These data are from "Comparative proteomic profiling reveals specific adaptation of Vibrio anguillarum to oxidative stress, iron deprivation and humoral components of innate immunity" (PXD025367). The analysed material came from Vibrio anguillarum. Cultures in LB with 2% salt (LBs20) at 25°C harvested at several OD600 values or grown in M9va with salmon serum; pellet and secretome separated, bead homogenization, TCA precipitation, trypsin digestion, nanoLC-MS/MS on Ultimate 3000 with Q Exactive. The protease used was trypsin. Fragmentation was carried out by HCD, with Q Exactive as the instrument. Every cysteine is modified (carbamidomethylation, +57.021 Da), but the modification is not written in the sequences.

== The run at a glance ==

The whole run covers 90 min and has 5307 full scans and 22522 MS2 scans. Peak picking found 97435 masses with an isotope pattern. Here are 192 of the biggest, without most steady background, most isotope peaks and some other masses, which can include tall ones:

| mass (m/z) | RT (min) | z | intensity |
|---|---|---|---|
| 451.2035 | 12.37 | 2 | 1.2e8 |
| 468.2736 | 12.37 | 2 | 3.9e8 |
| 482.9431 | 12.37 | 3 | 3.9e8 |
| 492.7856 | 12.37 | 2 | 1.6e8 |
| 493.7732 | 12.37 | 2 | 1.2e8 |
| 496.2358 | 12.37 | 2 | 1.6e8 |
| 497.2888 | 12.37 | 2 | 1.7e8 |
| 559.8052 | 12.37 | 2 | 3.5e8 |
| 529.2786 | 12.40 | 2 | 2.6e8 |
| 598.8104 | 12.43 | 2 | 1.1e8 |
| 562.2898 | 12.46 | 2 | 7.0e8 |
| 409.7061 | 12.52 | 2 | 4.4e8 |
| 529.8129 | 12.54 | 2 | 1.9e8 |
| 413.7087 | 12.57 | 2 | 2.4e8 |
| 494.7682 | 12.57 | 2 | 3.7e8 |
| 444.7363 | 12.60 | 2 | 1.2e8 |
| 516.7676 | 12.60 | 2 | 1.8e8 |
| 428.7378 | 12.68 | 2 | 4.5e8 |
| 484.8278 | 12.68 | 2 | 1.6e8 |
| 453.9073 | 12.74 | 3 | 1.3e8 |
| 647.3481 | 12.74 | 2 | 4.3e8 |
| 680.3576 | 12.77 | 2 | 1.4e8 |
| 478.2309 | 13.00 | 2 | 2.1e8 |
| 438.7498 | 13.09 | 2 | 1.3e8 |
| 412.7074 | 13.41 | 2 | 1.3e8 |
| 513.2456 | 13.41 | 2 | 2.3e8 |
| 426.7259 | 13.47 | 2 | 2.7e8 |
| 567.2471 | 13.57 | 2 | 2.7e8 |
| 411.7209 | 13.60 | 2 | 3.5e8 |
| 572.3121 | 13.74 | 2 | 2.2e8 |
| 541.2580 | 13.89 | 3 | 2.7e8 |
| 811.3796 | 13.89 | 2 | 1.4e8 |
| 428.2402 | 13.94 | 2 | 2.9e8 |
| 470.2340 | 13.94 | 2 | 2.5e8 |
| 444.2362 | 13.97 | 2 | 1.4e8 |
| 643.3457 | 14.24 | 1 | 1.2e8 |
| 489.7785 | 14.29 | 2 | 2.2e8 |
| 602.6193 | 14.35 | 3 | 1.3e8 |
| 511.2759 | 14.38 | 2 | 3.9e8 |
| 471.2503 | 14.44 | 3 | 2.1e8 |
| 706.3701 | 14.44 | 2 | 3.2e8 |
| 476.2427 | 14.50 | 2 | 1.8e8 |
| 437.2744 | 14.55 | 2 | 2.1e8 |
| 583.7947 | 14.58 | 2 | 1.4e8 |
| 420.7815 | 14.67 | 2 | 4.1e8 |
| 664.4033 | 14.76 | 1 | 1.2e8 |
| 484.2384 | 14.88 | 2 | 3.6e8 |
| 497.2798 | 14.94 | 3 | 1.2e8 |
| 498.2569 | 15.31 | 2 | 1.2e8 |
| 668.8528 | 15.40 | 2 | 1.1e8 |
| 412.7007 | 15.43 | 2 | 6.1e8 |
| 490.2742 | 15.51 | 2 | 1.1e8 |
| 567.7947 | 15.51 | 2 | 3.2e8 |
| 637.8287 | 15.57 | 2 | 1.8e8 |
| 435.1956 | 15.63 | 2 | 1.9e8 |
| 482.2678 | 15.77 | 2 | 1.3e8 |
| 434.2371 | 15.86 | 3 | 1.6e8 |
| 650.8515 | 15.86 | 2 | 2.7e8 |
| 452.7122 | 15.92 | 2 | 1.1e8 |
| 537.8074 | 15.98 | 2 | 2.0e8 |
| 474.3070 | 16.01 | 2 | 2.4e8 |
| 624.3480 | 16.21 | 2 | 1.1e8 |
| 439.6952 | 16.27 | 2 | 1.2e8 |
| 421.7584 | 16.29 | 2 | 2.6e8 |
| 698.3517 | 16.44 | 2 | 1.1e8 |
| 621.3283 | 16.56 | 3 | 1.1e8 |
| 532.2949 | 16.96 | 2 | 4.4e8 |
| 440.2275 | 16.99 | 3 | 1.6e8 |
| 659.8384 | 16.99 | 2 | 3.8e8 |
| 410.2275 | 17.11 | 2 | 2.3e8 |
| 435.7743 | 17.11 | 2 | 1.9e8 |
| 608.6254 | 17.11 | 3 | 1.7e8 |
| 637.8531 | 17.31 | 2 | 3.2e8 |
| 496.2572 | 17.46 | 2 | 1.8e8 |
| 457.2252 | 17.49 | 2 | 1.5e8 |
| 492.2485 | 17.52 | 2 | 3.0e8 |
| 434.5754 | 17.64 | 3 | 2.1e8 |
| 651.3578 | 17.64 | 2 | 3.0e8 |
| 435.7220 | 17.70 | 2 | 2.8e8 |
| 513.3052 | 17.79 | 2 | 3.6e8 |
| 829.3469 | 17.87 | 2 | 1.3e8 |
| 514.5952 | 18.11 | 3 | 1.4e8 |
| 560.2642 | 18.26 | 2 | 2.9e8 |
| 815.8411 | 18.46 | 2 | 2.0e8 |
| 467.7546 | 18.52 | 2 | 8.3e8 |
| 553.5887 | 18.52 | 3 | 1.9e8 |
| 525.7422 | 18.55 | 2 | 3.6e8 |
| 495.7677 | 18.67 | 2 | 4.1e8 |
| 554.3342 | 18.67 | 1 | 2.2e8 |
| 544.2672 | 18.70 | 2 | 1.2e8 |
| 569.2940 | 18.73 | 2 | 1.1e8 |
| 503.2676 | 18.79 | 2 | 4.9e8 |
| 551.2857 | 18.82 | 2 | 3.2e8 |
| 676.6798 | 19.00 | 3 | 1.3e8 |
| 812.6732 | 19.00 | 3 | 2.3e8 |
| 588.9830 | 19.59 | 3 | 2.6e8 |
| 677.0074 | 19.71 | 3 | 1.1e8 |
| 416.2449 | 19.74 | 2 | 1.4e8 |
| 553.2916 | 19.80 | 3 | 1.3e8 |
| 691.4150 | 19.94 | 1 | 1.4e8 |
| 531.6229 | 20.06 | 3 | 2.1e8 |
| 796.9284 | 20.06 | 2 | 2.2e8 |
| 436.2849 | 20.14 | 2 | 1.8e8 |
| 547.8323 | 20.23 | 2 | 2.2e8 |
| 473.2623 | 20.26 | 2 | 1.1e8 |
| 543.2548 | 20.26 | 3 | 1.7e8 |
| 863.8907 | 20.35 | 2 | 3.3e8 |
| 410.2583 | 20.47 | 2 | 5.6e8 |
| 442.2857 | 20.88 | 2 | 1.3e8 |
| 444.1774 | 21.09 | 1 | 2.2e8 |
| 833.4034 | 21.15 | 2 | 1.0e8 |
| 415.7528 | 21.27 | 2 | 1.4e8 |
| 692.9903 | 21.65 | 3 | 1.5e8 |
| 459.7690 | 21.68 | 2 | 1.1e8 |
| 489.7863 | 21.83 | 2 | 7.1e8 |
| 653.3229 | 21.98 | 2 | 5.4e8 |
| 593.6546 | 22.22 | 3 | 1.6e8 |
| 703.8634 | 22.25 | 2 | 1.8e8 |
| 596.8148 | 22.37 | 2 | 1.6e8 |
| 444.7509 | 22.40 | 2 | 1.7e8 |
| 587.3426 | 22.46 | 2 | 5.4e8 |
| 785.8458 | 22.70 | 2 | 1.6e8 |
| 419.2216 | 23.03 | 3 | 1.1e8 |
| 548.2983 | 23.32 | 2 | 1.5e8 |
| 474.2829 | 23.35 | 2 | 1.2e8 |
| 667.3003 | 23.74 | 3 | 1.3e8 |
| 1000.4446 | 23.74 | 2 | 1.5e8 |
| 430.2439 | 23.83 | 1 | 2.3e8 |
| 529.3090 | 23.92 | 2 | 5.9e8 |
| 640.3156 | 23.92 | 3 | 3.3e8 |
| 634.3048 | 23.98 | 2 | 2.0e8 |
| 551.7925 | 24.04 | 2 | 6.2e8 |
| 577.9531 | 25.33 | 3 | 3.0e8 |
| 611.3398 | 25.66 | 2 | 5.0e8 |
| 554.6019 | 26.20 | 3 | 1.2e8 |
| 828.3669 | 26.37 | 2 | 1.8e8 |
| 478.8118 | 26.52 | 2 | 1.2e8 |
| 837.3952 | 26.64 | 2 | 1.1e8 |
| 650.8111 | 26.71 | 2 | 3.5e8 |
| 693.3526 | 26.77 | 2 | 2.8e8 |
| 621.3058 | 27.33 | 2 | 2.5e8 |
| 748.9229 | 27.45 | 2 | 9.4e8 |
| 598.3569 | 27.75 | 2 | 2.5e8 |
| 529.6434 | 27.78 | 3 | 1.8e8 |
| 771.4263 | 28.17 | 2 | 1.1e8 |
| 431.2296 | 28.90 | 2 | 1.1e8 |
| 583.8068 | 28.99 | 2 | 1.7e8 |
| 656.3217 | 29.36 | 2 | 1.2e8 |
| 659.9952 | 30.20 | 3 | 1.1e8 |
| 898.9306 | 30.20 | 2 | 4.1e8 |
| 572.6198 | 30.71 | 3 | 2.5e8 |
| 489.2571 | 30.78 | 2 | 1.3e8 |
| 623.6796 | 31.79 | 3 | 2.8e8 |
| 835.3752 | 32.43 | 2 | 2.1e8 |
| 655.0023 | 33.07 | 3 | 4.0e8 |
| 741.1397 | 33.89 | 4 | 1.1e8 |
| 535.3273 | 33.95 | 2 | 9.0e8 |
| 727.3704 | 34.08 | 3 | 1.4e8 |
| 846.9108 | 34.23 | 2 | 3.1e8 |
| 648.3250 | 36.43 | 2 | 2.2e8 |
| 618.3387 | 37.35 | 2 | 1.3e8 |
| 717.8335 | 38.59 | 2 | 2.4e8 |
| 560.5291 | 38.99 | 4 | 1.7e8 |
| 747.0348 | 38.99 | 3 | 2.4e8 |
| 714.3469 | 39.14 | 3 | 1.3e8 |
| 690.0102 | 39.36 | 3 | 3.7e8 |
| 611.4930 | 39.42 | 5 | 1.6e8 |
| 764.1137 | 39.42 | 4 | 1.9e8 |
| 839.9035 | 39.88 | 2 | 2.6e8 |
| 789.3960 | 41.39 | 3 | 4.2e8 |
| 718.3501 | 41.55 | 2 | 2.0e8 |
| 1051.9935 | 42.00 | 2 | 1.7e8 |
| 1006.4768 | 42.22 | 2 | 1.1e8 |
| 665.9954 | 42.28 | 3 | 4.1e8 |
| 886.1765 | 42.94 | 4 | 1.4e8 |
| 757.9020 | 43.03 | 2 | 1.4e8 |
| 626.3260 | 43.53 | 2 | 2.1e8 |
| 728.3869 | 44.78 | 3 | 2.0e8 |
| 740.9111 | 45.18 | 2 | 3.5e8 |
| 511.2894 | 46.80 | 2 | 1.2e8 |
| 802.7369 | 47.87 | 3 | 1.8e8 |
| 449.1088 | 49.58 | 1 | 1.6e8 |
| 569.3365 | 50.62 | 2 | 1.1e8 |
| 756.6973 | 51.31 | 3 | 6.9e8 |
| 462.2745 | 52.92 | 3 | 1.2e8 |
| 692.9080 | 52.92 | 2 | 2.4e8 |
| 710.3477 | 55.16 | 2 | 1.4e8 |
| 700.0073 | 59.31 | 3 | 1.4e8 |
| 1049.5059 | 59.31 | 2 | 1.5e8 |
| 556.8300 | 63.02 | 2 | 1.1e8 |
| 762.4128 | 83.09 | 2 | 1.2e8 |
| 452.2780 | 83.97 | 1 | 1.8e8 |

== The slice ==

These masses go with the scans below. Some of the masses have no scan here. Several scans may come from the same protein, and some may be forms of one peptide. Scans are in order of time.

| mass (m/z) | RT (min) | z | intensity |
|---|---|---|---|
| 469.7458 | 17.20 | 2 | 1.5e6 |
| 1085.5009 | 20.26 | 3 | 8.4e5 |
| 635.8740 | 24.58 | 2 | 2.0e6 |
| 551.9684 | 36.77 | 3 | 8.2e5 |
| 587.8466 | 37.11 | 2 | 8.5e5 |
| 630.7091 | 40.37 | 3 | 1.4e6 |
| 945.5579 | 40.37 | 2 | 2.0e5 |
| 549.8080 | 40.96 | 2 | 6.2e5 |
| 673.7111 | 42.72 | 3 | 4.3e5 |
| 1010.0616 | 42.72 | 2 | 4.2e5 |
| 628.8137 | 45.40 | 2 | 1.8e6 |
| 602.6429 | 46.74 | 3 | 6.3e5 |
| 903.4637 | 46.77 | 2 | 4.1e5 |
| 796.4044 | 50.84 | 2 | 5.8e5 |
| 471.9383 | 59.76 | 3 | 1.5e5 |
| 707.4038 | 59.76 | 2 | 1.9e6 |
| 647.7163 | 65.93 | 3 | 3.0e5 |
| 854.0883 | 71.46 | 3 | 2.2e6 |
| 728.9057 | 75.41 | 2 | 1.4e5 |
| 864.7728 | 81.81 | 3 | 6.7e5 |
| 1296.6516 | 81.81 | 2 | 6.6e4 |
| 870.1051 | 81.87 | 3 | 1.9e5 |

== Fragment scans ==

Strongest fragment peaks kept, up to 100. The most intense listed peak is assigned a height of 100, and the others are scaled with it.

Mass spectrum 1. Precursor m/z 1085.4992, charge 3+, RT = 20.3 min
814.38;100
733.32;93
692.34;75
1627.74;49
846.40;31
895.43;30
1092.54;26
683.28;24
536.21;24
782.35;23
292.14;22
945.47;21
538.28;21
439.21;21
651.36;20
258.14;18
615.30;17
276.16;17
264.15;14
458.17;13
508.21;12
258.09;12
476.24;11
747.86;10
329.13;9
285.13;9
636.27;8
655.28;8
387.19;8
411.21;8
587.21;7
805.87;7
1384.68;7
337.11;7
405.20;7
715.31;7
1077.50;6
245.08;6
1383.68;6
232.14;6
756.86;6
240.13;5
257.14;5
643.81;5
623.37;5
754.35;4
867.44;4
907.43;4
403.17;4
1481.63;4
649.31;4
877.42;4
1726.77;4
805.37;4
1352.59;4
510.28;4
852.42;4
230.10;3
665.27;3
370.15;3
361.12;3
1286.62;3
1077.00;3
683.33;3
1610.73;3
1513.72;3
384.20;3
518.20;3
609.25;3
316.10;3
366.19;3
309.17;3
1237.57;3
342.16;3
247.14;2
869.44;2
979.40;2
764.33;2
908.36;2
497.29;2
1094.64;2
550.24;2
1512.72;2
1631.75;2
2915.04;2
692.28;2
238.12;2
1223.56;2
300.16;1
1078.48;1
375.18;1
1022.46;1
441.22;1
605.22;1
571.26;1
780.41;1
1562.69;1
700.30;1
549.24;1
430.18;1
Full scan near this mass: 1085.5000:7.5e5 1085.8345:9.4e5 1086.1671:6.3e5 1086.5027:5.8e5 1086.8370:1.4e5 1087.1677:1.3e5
Peak assignments: none made
Call: unassigned

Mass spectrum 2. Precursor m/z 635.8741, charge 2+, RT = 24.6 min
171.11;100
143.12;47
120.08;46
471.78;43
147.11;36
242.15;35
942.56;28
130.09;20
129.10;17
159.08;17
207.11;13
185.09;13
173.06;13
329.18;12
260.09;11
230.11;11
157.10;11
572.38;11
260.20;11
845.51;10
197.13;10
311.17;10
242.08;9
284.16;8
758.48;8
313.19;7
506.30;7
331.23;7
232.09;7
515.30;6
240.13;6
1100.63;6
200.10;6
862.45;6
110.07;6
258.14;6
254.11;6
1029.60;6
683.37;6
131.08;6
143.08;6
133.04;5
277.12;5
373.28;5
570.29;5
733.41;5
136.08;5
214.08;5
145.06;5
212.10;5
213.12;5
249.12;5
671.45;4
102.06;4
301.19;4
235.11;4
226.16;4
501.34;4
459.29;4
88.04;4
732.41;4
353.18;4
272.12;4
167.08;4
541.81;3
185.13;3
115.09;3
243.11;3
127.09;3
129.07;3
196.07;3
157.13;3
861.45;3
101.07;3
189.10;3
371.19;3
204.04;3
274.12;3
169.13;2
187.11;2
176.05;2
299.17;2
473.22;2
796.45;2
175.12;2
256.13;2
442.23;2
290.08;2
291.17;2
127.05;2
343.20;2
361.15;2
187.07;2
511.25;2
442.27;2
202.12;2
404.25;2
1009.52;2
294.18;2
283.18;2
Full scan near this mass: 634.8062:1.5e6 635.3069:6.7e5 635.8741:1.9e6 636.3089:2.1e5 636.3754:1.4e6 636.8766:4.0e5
Peak assignments: 147.11 = y1 +K, 260.20 = y2 +I, 373.28 = y3 +L, 501.34 = y4 +Q, 572.38 = y5 +A, 671.45 = y6 +V, 758.48 = y7 +S, 845.51 = y8 +S, 942.56 = y9 +P, 471.78 = y9^2, 1029.60 = y10 +S, 515.30 = y10^2, 1100.63 = y11 +A, 171.11 = b2 +VA, 242.15 = b3 +A, 329.18 = b4 +S, 129.10 = y1-18, 130.09 = y1-17, 506.30 = y10-18^2, 541.81 = y11-18^2, 311.17 = b4-18, 143.12 = a2, 301.19 = a4, 115.09 = internal AA-28, 131.08 = internal AS-28, 143.08 = internal AA, 157.10 = internal SP-28, 159.08 = internal AS, 167.08 = internal SP-18, 185.09 = internal SP, 187.11 = internal SV, 200.10 = internal AQ, 212.10 = internal AAS-18, 230.11 = internal AAS, 240.13 = internal SVA-18, 254.11 = internal SPS-18, 256.13 = internal ASP, 258.14 = internal SVA, 272.12 = internal SPS, 299.17 = internal VAQ, 313.19 = internal AQL, 371.19 = internal PSSV, 442.23 = internal PSSVA, 570.29 = internal PSSVAQ, 101.07 = immonium Q
Call: VAASPSSVAQLIK
Posterior probability: 99%
Another precursor seems to contribute: DGSFECIQAIK, charge 2, m/z 634.30; its peaks: 173.06 = b2, 260.09 = b3, 331.23 = y3, 459.29 = y4, 732.41 = y6, 861.45 = y7

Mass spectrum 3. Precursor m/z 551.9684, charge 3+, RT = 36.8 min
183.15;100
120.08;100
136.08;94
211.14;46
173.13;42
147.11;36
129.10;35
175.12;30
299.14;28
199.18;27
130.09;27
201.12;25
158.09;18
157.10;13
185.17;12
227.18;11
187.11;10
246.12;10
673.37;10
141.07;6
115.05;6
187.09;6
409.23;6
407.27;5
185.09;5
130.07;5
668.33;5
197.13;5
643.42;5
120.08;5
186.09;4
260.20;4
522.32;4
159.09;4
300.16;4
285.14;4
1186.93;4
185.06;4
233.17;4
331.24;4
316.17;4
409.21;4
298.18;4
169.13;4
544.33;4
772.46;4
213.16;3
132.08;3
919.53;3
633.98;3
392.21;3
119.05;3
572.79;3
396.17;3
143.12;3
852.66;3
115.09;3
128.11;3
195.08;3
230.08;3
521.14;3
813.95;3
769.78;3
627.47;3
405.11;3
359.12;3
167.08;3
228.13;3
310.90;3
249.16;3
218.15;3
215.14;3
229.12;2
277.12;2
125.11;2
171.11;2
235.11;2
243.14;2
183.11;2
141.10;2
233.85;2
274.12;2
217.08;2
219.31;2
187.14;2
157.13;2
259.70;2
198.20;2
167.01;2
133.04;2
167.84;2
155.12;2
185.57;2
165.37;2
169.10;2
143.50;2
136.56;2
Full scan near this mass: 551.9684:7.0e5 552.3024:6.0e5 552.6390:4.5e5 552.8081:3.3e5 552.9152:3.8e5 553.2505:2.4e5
Peak assignments: 147.11 = y1 +K, 260.20 = y2 +L, 407.27 = y3 +F, 544.33 = y4 +H, 673.37 = y5 +E, 572.79 = y9^2, 201.12 = b2 +IS, 298.18 = b3 +P, 129.10 = y1-18, 130.09 = y1-17, 183.11 = b2-18, 173.13 = a2, 359.12 = internal DNE, 668.33 = internal PIVDNE, 120.08 = immonium F
Call: ISPIVDNEIEHFLK
Posterior probability: 95%

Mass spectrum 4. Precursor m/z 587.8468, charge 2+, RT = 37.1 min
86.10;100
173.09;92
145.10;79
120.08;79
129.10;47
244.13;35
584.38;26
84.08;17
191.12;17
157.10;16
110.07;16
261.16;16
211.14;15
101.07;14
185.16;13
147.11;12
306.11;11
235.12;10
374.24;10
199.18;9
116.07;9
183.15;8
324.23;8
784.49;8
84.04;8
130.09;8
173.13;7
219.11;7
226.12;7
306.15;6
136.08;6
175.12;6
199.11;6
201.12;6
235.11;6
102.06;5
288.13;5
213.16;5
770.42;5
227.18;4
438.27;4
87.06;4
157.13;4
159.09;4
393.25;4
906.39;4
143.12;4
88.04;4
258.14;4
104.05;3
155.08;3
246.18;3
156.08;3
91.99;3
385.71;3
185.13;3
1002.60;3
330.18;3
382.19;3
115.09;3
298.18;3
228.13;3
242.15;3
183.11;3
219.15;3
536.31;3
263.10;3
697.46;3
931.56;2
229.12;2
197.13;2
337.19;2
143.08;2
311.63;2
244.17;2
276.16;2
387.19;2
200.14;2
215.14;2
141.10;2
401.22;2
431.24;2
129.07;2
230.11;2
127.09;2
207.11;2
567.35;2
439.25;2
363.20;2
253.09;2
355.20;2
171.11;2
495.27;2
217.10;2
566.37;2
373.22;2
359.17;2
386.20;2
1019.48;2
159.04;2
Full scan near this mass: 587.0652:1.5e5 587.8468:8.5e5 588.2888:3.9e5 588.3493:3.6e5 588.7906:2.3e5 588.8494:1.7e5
Peak assignments: 147.11 = y1 +K, 261.16 = y2 +N, 374.24 = y3 +L, 584.38 = y5 +PL, 697.46 = y6 +L, 784.49 = y7 +S, 931.56 = y8 +F, 1002.60 = y9 +A, 173.09 = b2 +TA, 244.13 = b3 +A, 129.10 = y1-18, 130.09 = y1-17, 567.35 = y5-17, 155.08 = b2-18, 226.12 = b3-18, 145.10 = a2, 115.09 = internal AA-28, 143.08 = internal AA, 173.13 = internal SL-28, 183.11 = internal SL-18, 183.15 = internal LP-28, 191.12 = internal AF-28, 199.18 = internal LL-28, 200.14 = internal LN-28, 201.12 = internal SL, 207.11 = internal FS-28, 211.14 = internal LP, 217.10 = internal FS-18, 219.11 = internal AF, 227.18 = internal LL, 228.13 = internal LN, 235.11 = internal FS, 288.13 = internal AFS-18, 298.18 = internal SLP, 306.15 = internal AFS, 324.23 = internal LPL, 438.27 = internal PLLN, 84.08 = immonium K-17, 86.10 = immonium L/I, 87.06 = immonium N, 120.08 = immonium F
Call: TAAFSLPLLNK
Posterior probability: 99%

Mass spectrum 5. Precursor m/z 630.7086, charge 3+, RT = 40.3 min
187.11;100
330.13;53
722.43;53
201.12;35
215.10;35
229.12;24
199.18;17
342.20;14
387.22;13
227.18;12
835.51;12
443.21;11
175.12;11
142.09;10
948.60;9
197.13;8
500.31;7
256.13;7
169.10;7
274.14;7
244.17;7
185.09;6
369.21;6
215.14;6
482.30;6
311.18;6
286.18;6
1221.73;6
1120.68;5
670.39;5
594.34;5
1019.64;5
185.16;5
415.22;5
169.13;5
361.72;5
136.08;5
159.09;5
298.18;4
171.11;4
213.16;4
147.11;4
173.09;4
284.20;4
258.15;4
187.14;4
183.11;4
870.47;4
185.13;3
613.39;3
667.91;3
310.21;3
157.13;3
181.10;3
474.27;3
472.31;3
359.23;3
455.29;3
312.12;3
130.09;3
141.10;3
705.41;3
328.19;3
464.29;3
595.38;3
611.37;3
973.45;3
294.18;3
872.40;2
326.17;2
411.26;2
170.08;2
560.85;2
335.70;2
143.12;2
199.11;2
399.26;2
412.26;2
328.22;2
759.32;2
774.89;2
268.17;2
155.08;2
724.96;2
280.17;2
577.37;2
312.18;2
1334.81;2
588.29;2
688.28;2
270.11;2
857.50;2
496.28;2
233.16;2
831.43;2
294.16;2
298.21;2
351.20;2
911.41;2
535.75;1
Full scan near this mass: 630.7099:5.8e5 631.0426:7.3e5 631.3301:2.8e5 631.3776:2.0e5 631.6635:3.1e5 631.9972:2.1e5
Peak assignments: 147.11 = y1 +K, 244.17 = y2 +P, 412.26 = y4 +PA, 722.43 = y7 +PGR, 361.72 = y7^2, 835.51 = y8 +I, 948.60 = y9 +L, 1019.64 = y10 +A, 1120.68 = y11 +T, 560.85 = y11^2, 1221.73 = y12 +T, 611.37 = y12^2, 1334.81 = y13 +I, 667.91 = y13^2, 215.10 = b2 +DV, 330.13 = b3 +D, 443.21 = b4 +I, 130.09 = y1-17, 298.18 = y3-17, 705.41 = y7-17, 312.12 = b3-18, 187.11 = a2, 415.22 = a4, 141.10 = internal PA-28, 155.08 = internal PG, 157.13 = internal AL-28, 169.10 = internal PA, 173.09 = internal TA, 185.13 = internal AL, 187.14 = internal IT-28, 197.13 = internal IT-18, 199.18 = internal II-28, 201.12 = internal DI-28, 215.14 = internal IT, 227.18 = internal II, 229.12 = internal DI, 256.13 = internal TTA-18, 268.17 = internal IPG, 274.14 = internal TTA, 286.18 = internal TAL, 298.21 = internal ALI, 310.21 = internal IIT-18, 311.18 = internal PGR, 328.19 = internal VDI, 328.22 = internal IIT, 342.20 = internal DII, 387.22 = internal ITTA, 399.26 = internal TALI, 455.29 = internal DIII
Call: DVDIIITTALIPGRPAPK
Posterior probability: 99%

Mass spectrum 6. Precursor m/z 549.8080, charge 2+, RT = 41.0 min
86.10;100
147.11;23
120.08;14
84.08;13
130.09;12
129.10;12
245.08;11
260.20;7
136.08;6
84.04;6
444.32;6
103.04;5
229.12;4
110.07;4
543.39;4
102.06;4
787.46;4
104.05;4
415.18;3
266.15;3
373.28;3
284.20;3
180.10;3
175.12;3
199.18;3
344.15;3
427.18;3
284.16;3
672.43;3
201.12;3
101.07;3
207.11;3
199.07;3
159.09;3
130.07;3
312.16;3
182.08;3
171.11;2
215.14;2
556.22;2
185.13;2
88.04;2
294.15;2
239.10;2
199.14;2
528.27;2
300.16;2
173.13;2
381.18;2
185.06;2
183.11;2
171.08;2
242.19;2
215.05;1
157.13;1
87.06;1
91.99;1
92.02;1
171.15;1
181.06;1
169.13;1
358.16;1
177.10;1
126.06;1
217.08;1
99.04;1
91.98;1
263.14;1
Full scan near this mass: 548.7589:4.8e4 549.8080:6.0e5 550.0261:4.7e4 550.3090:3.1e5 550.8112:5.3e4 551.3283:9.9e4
Peak assignments: 147.11 = y1 +K, 260.20 = y2 +I, 373.28 = y3 +L, 444.32 = y4 +A, 543.39 = y5 +V, 672.43 = y6 +E, 787.46 = y7 +D, 199.07 = b2 +(pyro)-QS, 312.16 = b3 +I, 427.18 = b4 +D, 556.22 = b5 +E, 129.10 = y1-18, 130.09 = y1-17, 242.19 = y2-18, 181.06 = b2-18, 294.15 = b3-18, 84.04 = a1, 171.08 = a2, 284.16 = a3, 157.13 = internal AL-28, 171.11 = internal VA, 173.13 = internal SI-28, 183.11 = internal SI-18, 185.13 = internal AL, 201.12 = internal SI, 217.08 = internal DE-28, 229.12 = internal ID, 245.08 = internal DE, 284.20 = internal VAL, 300.16 = internal EVA, 344.15 = internal DEV, 358.16 = internal IDE, 415.18 = internal DEVA, 84.08 = immonium K-17, 86.10 = immonium L/I, 88.04 = immonium D, 101.07 = immonium Q, 102.06 = immonium E
Call: (pyro)-QSIDEVALIK
Posterior probability: 99%

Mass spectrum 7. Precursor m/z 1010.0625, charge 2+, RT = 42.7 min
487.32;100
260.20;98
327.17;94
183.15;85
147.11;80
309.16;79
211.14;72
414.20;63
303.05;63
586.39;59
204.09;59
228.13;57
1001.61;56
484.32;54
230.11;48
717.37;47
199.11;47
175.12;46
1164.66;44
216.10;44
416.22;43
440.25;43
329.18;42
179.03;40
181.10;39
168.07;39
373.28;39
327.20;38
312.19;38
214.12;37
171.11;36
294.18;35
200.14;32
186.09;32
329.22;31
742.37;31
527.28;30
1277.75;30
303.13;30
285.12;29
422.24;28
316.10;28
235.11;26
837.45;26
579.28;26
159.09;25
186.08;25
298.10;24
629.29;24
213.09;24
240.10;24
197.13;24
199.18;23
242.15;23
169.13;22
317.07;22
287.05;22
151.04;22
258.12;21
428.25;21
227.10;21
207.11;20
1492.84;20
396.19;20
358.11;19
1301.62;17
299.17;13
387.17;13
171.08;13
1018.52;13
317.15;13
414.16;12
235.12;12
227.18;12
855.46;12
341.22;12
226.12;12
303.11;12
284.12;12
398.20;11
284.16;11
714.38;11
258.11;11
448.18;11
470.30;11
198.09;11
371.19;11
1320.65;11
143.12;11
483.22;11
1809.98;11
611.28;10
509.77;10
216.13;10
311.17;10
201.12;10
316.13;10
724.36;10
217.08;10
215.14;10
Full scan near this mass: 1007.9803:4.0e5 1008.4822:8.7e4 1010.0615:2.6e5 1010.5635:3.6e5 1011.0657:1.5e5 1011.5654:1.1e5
Peak assignments: 147.11 = y1 +K, 260.20 = y2 +L, 373.28 = y3 +L, 487.32 = y4 +N, 586.39 = y5 +V, 1001.61 = y9, 1164.66 = y10 +Y, 1277.75 = y11 +L, 1492.84 = y13 +SQ, 211.14 = b2 +LP, 312.19 = b3 +T, 440.25 = b4 +Q, 527.28 = b5 +S, 742.37 = b7 +SQ, 855.46 = b8 +L, 1018.52 = b9 +Y, 1320.65 = b12 +STN, 470.30 = y4-17, 294.18 = b3-18, 422.24 = b4-18, 724.36 = b7-18, 837.45 = b8-18, 183.15 = a2, 714.38 = a7, 285.12 = internal QSS-18, 303.13 = internal QSS, 309.16 = internal PTQ-18, 311.17 = internal SQL-18, 317.15 = internal TQS, 327.17 = internal PTQ, 327.20 = internal NIV, 329.18 = internal SQL, 341.22 = internal NLL, 414.20 = internal PTQS, 416.22 = internal SSQL, 428.25 = internal TNIV, 629.29 = internal PTQSSQ
Call: LPTQSSQLYSTNIVNLLK
Posterior probability: 98%

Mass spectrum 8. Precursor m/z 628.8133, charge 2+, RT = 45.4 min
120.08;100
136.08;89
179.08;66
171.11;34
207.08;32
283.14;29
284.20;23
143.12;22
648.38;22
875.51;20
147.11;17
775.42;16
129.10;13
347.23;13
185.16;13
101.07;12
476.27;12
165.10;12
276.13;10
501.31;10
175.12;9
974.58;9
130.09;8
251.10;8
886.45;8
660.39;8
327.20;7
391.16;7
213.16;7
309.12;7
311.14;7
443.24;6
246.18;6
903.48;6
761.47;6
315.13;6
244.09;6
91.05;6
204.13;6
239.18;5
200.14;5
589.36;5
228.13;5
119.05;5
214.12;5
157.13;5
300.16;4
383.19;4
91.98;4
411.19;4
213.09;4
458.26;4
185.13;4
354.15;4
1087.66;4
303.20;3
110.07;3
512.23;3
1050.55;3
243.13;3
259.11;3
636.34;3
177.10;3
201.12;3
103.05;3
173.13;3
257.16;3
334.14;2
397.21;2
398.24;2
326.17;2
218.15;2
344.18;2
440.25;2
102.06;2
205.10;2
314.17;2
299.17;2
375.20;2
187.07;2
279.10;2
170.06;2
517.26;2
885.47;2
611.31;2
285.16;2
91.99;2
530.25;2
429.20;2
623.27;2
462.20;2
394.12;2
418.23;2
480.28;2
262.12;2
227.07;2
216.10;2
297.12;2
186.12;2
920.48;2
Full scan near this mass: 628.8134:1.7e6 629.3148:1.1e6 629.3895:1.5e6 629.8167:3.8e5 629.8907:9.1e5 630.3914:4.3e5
Peak assignments: none made
Call: no peptide assigned
Seems to contain ions of: AVLVNIFGGIVR, charge 2, m/z 629.39; its peaks: 171.11 = b2, 175.12 = y1, 284.20 = b3, 501.31 = y5, 648.38 = y6, 761.47 = y7, 875.51 = y8, 974.58 = y9, 1087.66 = y10

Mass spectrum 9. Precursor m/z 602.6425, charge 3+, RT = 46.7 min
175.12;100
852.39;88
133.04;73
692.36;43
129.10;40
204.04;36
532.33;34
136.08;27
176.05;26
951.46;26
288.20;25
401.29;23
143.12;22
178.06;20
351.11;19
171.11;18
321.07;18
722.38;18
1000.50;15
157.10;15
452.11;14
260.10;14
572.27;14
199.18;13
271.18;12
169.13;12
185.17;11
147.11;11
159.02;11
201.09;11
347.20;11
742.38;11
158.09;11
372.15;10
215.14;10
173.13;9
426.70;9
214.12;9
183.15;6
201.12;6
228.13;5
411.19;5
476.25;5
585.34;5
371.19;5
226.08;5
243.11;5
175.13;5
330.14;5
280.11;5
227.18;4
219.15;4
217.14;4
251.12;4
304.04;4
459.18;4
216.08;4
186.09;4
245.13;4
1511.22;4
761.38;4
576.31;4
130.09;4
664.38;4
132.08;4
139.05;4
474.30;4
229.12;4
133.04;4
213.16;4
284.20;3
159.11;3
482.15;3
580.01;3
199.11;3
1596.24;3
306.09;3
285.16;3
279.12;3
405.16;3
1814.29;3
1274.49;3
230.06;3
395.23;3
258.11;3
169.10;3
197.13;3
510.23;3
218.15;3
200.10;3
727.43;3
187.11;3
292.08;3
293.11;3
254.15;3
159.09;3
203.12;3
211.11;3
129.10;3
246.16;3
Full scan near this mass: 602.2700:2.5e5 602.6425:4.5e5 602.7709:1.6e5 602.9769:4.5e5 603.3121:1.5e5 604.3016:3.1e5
Peak assignments: 175.12 = y1 +R, 288.20 = y2 +L, 401.29 = y3 +L, 532.33 = y4 +M, 692.36 = y5 +C, 852.39 = y6 +C, 426.70 = y6^2, 951.46 = y7 +V, 201.12 = b2 +LS, 572.27 = b5 +NQE, 742.38 = b7 +LG, 158.09 = y1-17, 271.18 = y2-17, 173.13 = a2, 284.20 = internal LGL, 330.14 = internal SNQ, 371.19 = internal QEL, 372.15 = internal NQE, 405.16 = internal CML, 452.11 = internal CCM, 459.18 = internal SNQE, 133.04 = immonium C(cam)
Call: LSNQELGLVCCMLLR
Posterior probability: 99%

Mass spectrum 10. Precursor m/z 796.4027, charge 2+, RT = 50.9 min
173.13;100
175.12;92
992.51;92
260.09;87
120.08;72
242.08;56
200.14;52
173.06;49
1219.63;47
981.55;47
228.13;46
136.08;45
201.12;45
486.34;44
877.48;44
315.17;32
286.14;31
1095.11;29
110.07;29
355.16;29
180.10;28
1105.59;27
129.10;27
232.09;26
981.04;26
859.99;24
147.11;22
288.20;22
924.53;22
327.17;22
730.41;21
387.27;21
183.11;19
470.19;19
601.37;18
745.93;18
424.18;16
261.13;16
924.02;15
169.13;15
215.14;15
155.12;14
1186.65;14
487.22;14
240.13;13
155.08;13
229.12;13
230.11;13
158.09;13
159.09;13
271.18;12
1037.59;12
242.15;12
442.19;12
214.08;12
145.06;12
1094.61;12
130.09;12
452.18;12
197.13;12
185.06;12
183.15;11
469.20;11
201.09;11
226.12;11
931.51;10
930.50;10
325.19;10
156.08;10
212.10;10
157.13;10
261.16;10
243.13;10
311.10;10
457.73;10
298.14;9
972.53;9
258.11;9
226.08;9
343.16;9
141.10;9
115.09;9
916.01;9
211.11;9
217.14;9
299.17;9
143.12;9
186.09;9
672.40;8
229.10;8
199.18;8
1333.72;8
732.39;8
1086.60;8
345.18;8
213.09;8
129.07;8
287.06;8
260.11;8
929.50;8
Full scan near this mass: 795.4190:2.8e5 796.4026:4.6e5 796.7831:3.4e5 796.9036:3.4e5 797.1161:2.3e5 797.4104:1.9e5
Peak assignments: 175.12 = y1 +R, 288.20 = y2 +L, 387.27 = y3 +V, 486.34 = y4 +V, 601.37 = y5 +D, 730.41 = y6 +E, 877.48 = y7 +F, 992.51 = y8 +D, 1105.59 = y9 +I, 1219.63 = y10 +N, 173.06 = b2 +DG, 260.09 = b3 +S, 487.22 = b5 +IN, 158.09 = y1-17, 271.18 = y2-17, 242.08 = b3-18, 355.16 = b4-18, 469.20 = b5-18, 470.19 = b5-17, 145.06 = a2, 232.09 = a3, 315.17 = internal SIN, 343.16 = internal NID, 120.08 = immonium F
Call: DGSINIDFEDVVLR
Posterior probability: 99%

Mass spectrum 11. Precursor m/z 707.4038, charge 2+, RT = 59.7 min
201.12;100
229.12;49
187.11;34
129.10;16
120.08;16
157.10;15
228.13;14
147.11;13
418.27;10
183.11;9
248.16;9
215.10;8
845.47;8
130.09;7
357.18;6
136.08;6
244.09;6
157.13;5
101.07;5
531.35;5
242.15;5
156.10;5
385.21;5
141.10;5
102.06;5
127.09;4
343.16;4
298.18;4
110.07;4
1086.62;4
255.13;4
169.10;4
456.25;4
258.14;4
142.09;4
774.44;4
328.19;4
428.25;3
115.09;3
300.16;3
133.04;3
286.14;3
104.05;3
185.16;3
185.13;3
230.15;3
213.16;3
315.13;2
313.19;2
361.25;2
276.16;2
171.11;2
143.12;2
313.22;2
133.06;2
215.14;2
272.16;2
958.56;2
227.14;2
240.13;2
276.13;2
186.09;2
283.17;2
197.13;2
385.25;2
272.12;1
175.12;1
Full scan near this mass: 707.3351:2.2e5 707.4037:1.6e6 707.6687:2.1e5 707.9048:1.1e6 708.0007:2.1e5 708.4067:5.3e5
Peak assignments: 147.11 = y1 +K, 248.16 = y2 +T, 361.25 = y3 +L, 418.27 = y4 +G, 531.35 = y5 +L, 774.44 = y7 +NE, 845.47 = y8 +A, 958.56 = y9 +L, 1086.62 = y11 +GA, 229.12 = b2 +DI, 328.19 = b3 +V, 385.21 = b4 +G, 456.25 = b5 +A, 129.10 = y1-18, 130.09 = y1-17, 230.15 = y2-18, 201.12 = a2, 428.25 = a5, 143.12 = internal LG-28, 157.10 = internal VG, 157.13 = internal AL-28, 171.11 = internal LG, 185.13 = internal AL, 185.16 = internal IV-28, 186.09 = internal AN, 197.13 = internal LT-18, 213.16 = internal IV, 215.14 = internal LT, 228.13 = internal VGA, 242.15 = internal GAL, 244.09 = internal NE, 272.16 = internal GLT, 300.16 = internal ELG, 313.19 = internal GALA, 315.13 = internal ANE, 357.18 = internal NEL, 385.25 = internal LGLT, 102.06 = immonium E
Call: DIVGALANELGLTK
Posterior probability: 99%

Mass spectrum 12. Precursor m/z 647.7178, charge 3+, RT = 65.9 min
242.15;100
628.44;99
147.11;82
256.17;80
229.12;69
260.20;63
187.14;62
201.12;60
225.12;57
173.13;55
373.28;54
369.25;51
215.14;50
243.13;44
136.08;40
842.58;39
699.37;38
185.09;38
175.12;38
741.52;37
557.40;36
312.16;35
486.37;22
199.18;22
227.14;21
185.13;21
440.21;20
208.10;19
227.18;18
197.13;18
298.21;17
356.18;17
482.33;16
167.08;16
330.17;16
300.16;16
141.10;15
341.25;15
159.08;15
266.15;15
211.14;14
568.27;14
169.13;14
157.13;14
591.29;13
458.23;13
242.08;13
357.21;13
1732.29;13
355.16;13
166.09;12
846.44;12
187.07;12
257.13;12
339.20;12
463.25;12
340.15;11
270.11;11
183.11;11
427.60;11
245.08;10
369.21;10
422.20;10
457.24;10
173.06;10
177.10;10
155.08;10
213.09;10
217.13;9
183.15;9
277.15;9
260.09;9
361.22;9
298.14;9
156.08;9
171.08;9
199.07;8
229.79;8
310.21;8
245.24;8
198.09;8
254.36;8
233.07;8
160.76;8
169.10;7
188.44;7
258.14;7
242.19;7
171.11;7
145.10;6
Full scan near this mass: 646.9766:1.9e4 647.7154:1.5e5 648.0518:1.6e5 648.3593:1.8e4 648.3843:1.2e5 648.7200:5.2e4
Peak assignments: 147.11 = y1 +K, 260.20 = y2 +L, 373.28 = y3 +L, 187.14 = y3^2, 486.37 = y4 +I, 557.40 = y5 +A, 628.44 = y6 +A, 741.52 = y7 +L, 842.58 = y8 +T, 242.15 = b2 +LQ, 457.24 = b4 +QS, 699.37 = b6 +LE, 242.19 = y2-18, 225.12 = b2-17, 440.21 = b4-17, 256.17 = internal LAA, 298.21 = internal AIL, 300.16 = internal IDA, 312.16 = internal SLE-18, 330.17 = internal SLE, 357.21 = internal TLAA, 369.25 = internal LAAI, 458.23 = internal QSLE
Call: LQQSLEIDATTLAAILLK
Posterior probability: 99%

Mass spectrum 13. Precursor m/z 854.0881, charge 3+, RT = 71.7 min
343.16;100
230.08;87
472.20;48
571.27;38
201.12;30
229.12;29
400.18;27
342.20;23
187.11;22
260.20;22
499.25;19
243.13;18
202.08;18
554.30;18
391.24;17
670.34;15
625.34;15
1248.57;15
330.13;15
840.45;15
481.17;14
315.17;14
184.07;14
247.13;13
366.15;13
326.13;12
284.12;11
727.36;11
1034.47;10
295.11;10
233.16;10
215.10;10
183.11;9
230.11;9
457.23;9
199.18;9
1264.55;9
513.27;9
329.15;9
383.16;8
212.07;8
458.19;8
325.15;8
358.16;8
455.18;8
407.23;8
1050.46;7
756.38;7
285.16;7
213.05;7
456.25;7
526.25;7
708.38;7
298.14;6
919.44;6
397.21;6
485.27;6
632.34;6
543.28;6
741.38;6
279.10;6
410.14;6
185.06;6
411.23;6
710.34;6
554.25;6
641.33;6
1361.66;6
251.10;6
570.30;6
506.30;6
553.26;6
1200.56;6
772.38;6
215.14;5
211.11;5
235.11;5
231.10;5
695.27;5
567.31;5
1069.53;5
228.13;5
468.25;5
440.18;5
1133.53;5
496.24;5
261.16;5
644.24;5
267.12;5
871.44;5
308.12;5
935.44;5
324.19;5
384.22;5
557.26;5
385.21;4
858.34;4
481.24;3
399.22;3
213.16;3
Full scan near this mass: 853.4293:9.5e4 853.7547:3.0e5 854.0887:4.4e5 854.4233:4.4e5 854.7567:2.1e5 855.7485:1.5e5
Peak assignments: none made
Call: unidentified
Seems to contain ions of: NDIEVVGINDLIDVDYM(ox)AYMLK, charge 3, m/z 853.75; its peaks: 230.08 = b2, 260.20 = y2, 343.16 = b3, 391.24 = y3, 472.20 = b4, 554.30 = y4, 571.27 = b5, 625.34 = y5, 670.34 = b6, 727.36 = b7, 772.38 = y6, 840.45 = b8, 935.44 = y7, 1050.46 = y8, 1264.55 = y10

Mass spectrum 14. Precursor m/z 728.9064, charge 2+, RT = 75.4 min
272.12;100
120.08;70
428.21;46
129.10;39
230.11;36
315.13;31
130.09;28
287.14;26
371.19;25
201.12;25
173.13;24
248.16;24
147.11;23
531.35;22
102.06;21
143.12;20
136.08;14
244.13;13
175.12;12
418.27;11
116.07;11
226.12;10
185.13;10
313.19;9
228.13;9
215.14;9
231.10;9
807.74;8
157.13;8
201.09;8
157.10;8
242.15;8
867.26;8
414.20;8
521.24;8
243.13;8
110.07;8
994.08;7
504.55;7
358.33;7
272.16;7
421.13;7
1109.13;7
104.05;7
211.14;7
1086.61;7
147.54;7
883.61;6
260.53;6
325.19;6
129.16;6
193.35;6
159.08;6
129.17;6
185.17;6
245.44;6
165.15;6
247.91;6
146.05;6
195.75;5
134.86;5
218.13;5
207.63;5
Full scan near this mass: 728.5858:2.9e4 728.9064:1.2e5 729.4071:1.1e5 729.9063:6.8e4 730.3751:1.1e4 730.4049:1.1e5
Compared with scan 11, the neutral mass is about 43.01 Da heavier. The peaks in common include that scan's y1, y2, y4, y5 and y11. Moved by the same mass: scan 11's b2 to 272.12, b3 to 371.19, b4 to 428.21.
Peak assignments: 147.11 = y1 +K, 248.16 = y2 +T, 418.27 = y4 +GL, 531.35 = y5 +L, 1086.61 = y11, 272.12 = b2 +(carb)-DI, 371.19 = b3 +V, 428.21 = b4 +G, 129.10 = y1-18, 130.09 = y1-17, 244.13 = a2, 228.13 = internal VGA, 242.15 = internal GAL, 272.16 = internal GLT, 313.19 = internal GALA, 315.13 = internal ANE, 414.20 = internal NELG, 102.06 = immonium E
Call: (carb)-DIVGALANELGLTK
Posterior probability: 90%

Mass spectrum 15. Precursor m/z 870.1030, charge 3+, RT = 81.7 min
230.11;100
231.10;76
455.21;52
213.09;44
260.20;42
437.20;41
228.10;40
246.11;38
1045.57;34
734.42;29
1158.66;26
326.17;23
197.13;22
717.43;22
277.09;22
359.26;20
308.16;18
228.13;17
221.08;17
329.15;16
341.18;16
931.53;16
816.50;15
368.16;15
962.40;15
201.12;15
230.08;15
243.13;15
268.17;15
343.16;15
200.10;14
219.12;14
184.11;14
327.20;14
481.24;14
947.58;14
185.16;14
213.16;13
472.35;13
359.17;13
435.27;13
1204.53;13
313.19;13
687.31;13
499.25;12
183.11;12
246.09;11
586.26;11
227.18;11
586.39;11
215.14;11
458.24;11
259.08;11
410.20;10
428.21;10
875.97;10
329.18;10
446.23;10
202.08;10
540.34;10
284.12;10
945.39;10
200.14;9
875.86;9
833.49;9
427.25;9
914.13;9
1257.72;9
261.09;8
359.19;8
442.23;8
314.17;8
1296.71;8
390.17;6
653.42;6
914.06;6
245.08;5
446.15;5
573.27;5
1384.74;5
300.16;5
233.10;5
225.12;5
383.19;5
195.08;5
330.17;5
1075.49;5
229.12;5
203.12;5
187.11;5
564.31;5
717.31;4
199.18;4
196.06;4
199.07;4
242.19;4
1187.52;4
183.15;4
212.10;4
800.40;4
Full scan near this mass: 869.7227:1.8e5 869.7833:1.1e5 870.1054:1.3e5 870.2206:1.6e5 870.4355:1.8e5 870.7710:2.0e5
Peak assignments: 260.20 = y2 +LK, 359.26 = y3 +V, 472.35 = y4 +L, 586.39 = y5 +N, 717.43 = y6 +M, 816.50 = y7 +V, 931.53 = y8 +D, 1045.57 = y9 +N, 1158.66 = y10 +L, 1257.72 = y11 +V, 246.11 = b3 +SGT, 359.19 = b4 +L, 446.23 = b5 +S, 962.40 = b10, 1075.49 = b11 +I, 1204.53 = b12 +E, 242.19 = y2-18, 228.10 = b3-18, 341.18 = b4-18, 428.21 = b5-18, 499.25 = b6-18, 327.20 = internal VLN, 329.15 = internal NDV, 343.16 = internal LND, 359.17 = internal MNL, 390.17 = internal IEM(ox), 442.23 = internal VLND, 446.15 = internal SNDE, 458.24 = internal VMNL
Call: SGTLSASNDEIEM(ox)VLNDVMNLVLK
Posterior probability: 99%

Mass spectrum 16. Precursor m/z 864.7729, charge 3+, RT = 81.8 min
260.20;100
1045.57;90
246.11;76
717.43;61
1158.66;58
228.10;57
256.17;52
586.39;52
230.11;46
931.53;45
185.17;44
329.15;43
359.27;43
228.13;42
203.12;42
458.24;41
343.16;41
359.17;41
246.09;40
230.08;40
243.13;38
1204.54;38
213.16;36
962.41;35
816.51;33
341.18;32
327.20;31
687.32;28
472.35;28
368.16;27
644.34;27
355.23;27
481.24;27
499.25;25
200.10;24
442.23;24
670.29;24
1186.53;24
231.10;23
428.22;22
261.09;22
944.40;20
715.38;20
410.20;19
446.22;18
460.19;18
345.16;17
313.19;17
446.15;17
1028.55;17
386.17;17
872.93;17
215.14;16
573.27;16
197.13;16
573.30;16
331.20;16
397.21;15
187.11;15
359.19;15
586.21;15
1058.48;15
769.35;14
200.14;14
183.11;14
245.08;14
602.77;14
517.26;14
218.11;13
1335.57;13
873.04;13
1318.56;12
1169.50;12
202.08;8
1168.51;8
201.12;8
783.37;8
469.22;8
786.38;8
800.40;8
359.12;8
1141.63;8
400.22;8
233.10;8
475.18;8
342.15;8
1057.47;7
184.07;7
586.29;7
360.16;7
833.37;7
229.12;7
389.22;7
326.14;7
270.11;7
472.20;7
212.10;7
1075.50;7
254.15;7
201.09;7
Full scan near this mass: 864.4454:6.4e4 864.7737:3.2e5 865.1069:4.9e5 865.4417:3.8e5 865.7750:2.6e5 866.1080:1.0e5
Relative to scan 15, the neutral mass is about 15.99 Da lighter. Recurring here: that scan's y3, y4, y5, y6, y7, y8, y9 and y10.
Peak assignments: 260.20 = y2 +LK, 359.27 = y3 +V, 472.35 = y4 +L, 586.39 = y5 +N, 717.43 = y6 +M, 816.51 = y7 +V, 931.53 = y8 +D, 1045.57 = y9 +N, 1158.66 = y10 +L, 246.11 = b3 +SGT, 359.19 = b4 +L, 446.22 = b5 +S, 517.26 = b6 +A, 833.37 = b9 +SND, 962.41 = b10 +E, 1075.50 = b11 +I, 1204.54 = b12 +E, 1335.57 = b13 +M, 1028.55 = y9-17, 1141.63 = y10-17, 228.10 = b3-18, 341.18 = b4-18, 428.22 = b5-18, 499.25 = b6-18, 586.29 = b7-18, 944.40 = b10-18, 1057.47 = b11-18, 1058.48 = b11-17, 1186.53 = b12-18, 218.11 = a3, 331.20 = a4, 183.11 = internal LS-18, 184.07 = internal SN-18, 185.17 = internal VL-28, 197.13 = internal TL-18, 200.14 = internal LN-28, 201.12 = internal LS, 202.08 = internal SN, 213.16 = internal VL, 215.14 = internal TL, 228.13 = internal LN, 230.08 = internal ND, 233.10 = internal EM-28, 243.13 = internal EI, 245.08 = internal DE, 246.09 = internal MN, 261.09 = internal EM, 327.20 = internal VLN, 329.15 = internal NDV, 342.15 = internal EMV-18, 343.16 = internal LND, 345.16 = internal VMN, 359.12 = internal NDE, 359.17 = internal MNL, 360.16 = internal EMV, 442.23 = internal VLND, 446.15 = internal SNDE, 458.24 = internal MVLN, 460.19 = internal NDVM, 472.20 = internal NDEI
Call: SGTLSASNDEIEMVLNDVMNLVLK
Posterior probability: 99%

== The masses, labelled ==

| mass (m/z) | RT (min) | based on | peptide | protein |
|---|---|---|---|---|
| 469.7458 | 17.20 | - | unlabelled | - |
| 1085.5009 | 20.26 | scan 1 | unlabelled | - |
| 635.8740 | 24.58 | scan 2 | VAASPSSVAQLIK | NAD(P) transhydrogenase subunit alpha (A0ABR9Z8J4) |
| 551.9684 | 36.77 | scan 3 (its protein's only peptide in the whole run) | ISPIVDNEIEHFLK | UDP-glucose 6-dehydrogenase (A0A241NJG2) (rests on one peptide) |
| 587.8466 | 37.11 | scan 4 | TAAFSLPLLNK | deaD |
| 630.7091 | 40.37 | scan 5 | DVDIIITTALIPGRPAPK | NAD(P) transhydrogenase subunit alpha (A0ABR9Z8J4) |
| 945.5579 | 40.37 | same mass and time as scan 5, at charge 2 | DVDIIITTALIPGRPAPK | NAD(P) transhydrogenase subunit alpha (A0ABR9Z8J4) |
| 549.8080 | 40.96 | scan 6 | (pyro)-QSIDEVALIK | NAD(P) transhydrogenase subunit alpha (A0ABR9Z8J4) |
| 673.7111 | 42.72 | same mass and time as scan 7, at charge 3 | LPTQSSQLYSTNIVNLLK | NAD(P) transhydrogenase subunit alpha (A0ABR9Z8J4) |
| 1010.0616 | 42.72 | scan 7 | LPTQSSQLYSTNIVNLLK | NAD(P) transhydrogenase subunit alpha (A0ABR9Z8J4) |
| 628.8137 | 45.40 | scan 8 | unlabelled | - |
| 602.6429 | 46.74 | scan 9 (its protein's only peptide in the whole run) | LSNQELGLVCCMLLR | DUF480 domain-containing protein (A0ABR9Z8G0) (rests on one peptide) |
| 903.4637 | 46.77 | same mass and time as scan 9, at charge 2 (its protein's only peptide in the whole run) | LSNQELGLVCCMLLR | DUF480 domain-containing protein (A0ABR9Z8G0) (rests on one peptide) |
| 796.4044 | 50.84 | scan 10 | DGSINIDFEDVVLR | NAD(P) transhydrogenase subunit alpha (A0ABR9Z8J4) |
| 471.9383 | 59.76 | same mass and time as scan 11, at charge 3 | DIVGALANELGLTK | deaD |
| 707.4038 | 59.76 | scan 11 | DIVGALANELGLTK | deaD |
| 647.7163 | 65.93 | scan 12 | LQQSLEIDATTLAAILLK | deaD |
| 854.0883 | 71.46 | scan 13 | unlabelled | - |
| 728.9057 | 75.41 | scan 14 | (carb)-DIVGALANELGLTK | deaD |
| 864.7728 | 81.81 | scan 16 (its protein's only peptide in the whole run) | SGTLSASNDEIEMVLNDVMNLVLK | Lipoprotein (A0AAW4BA19) (rests on one peptide) |
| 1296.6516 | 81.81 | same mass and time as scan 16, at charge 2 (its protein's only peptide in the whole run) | SGTLSASNDEIEMVLNDVMNLVLK | Lipoprotein (A0AAW4BA19) (rests on one peptide) |
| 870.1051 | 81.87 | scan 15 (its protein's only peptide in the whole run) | SGTLSASNDEIEM(ox)VLNDVMNLVLK | Lipoprotein (A0AAW4BA19) (rests on one peptide) |

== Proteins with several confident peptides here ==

- Scans 2, 5, 6, 7 and 10: 5 peptides of NAD(P) transhydrogenase subunit alpha (EAY46_16965, A0ABR9Z8J4). These scans cover residues 16-28, 81-90, 254-271, 325-342 and 349-362 of its 516 residues.
- Scans 4, 11, 12 and 14: 3 peptides of ATP-dependent RNA helicase DeaD (deaD, A0ABR9Z1L2). These scans cover residues 57-67, 410-427 and 507-520 of its 672 residues.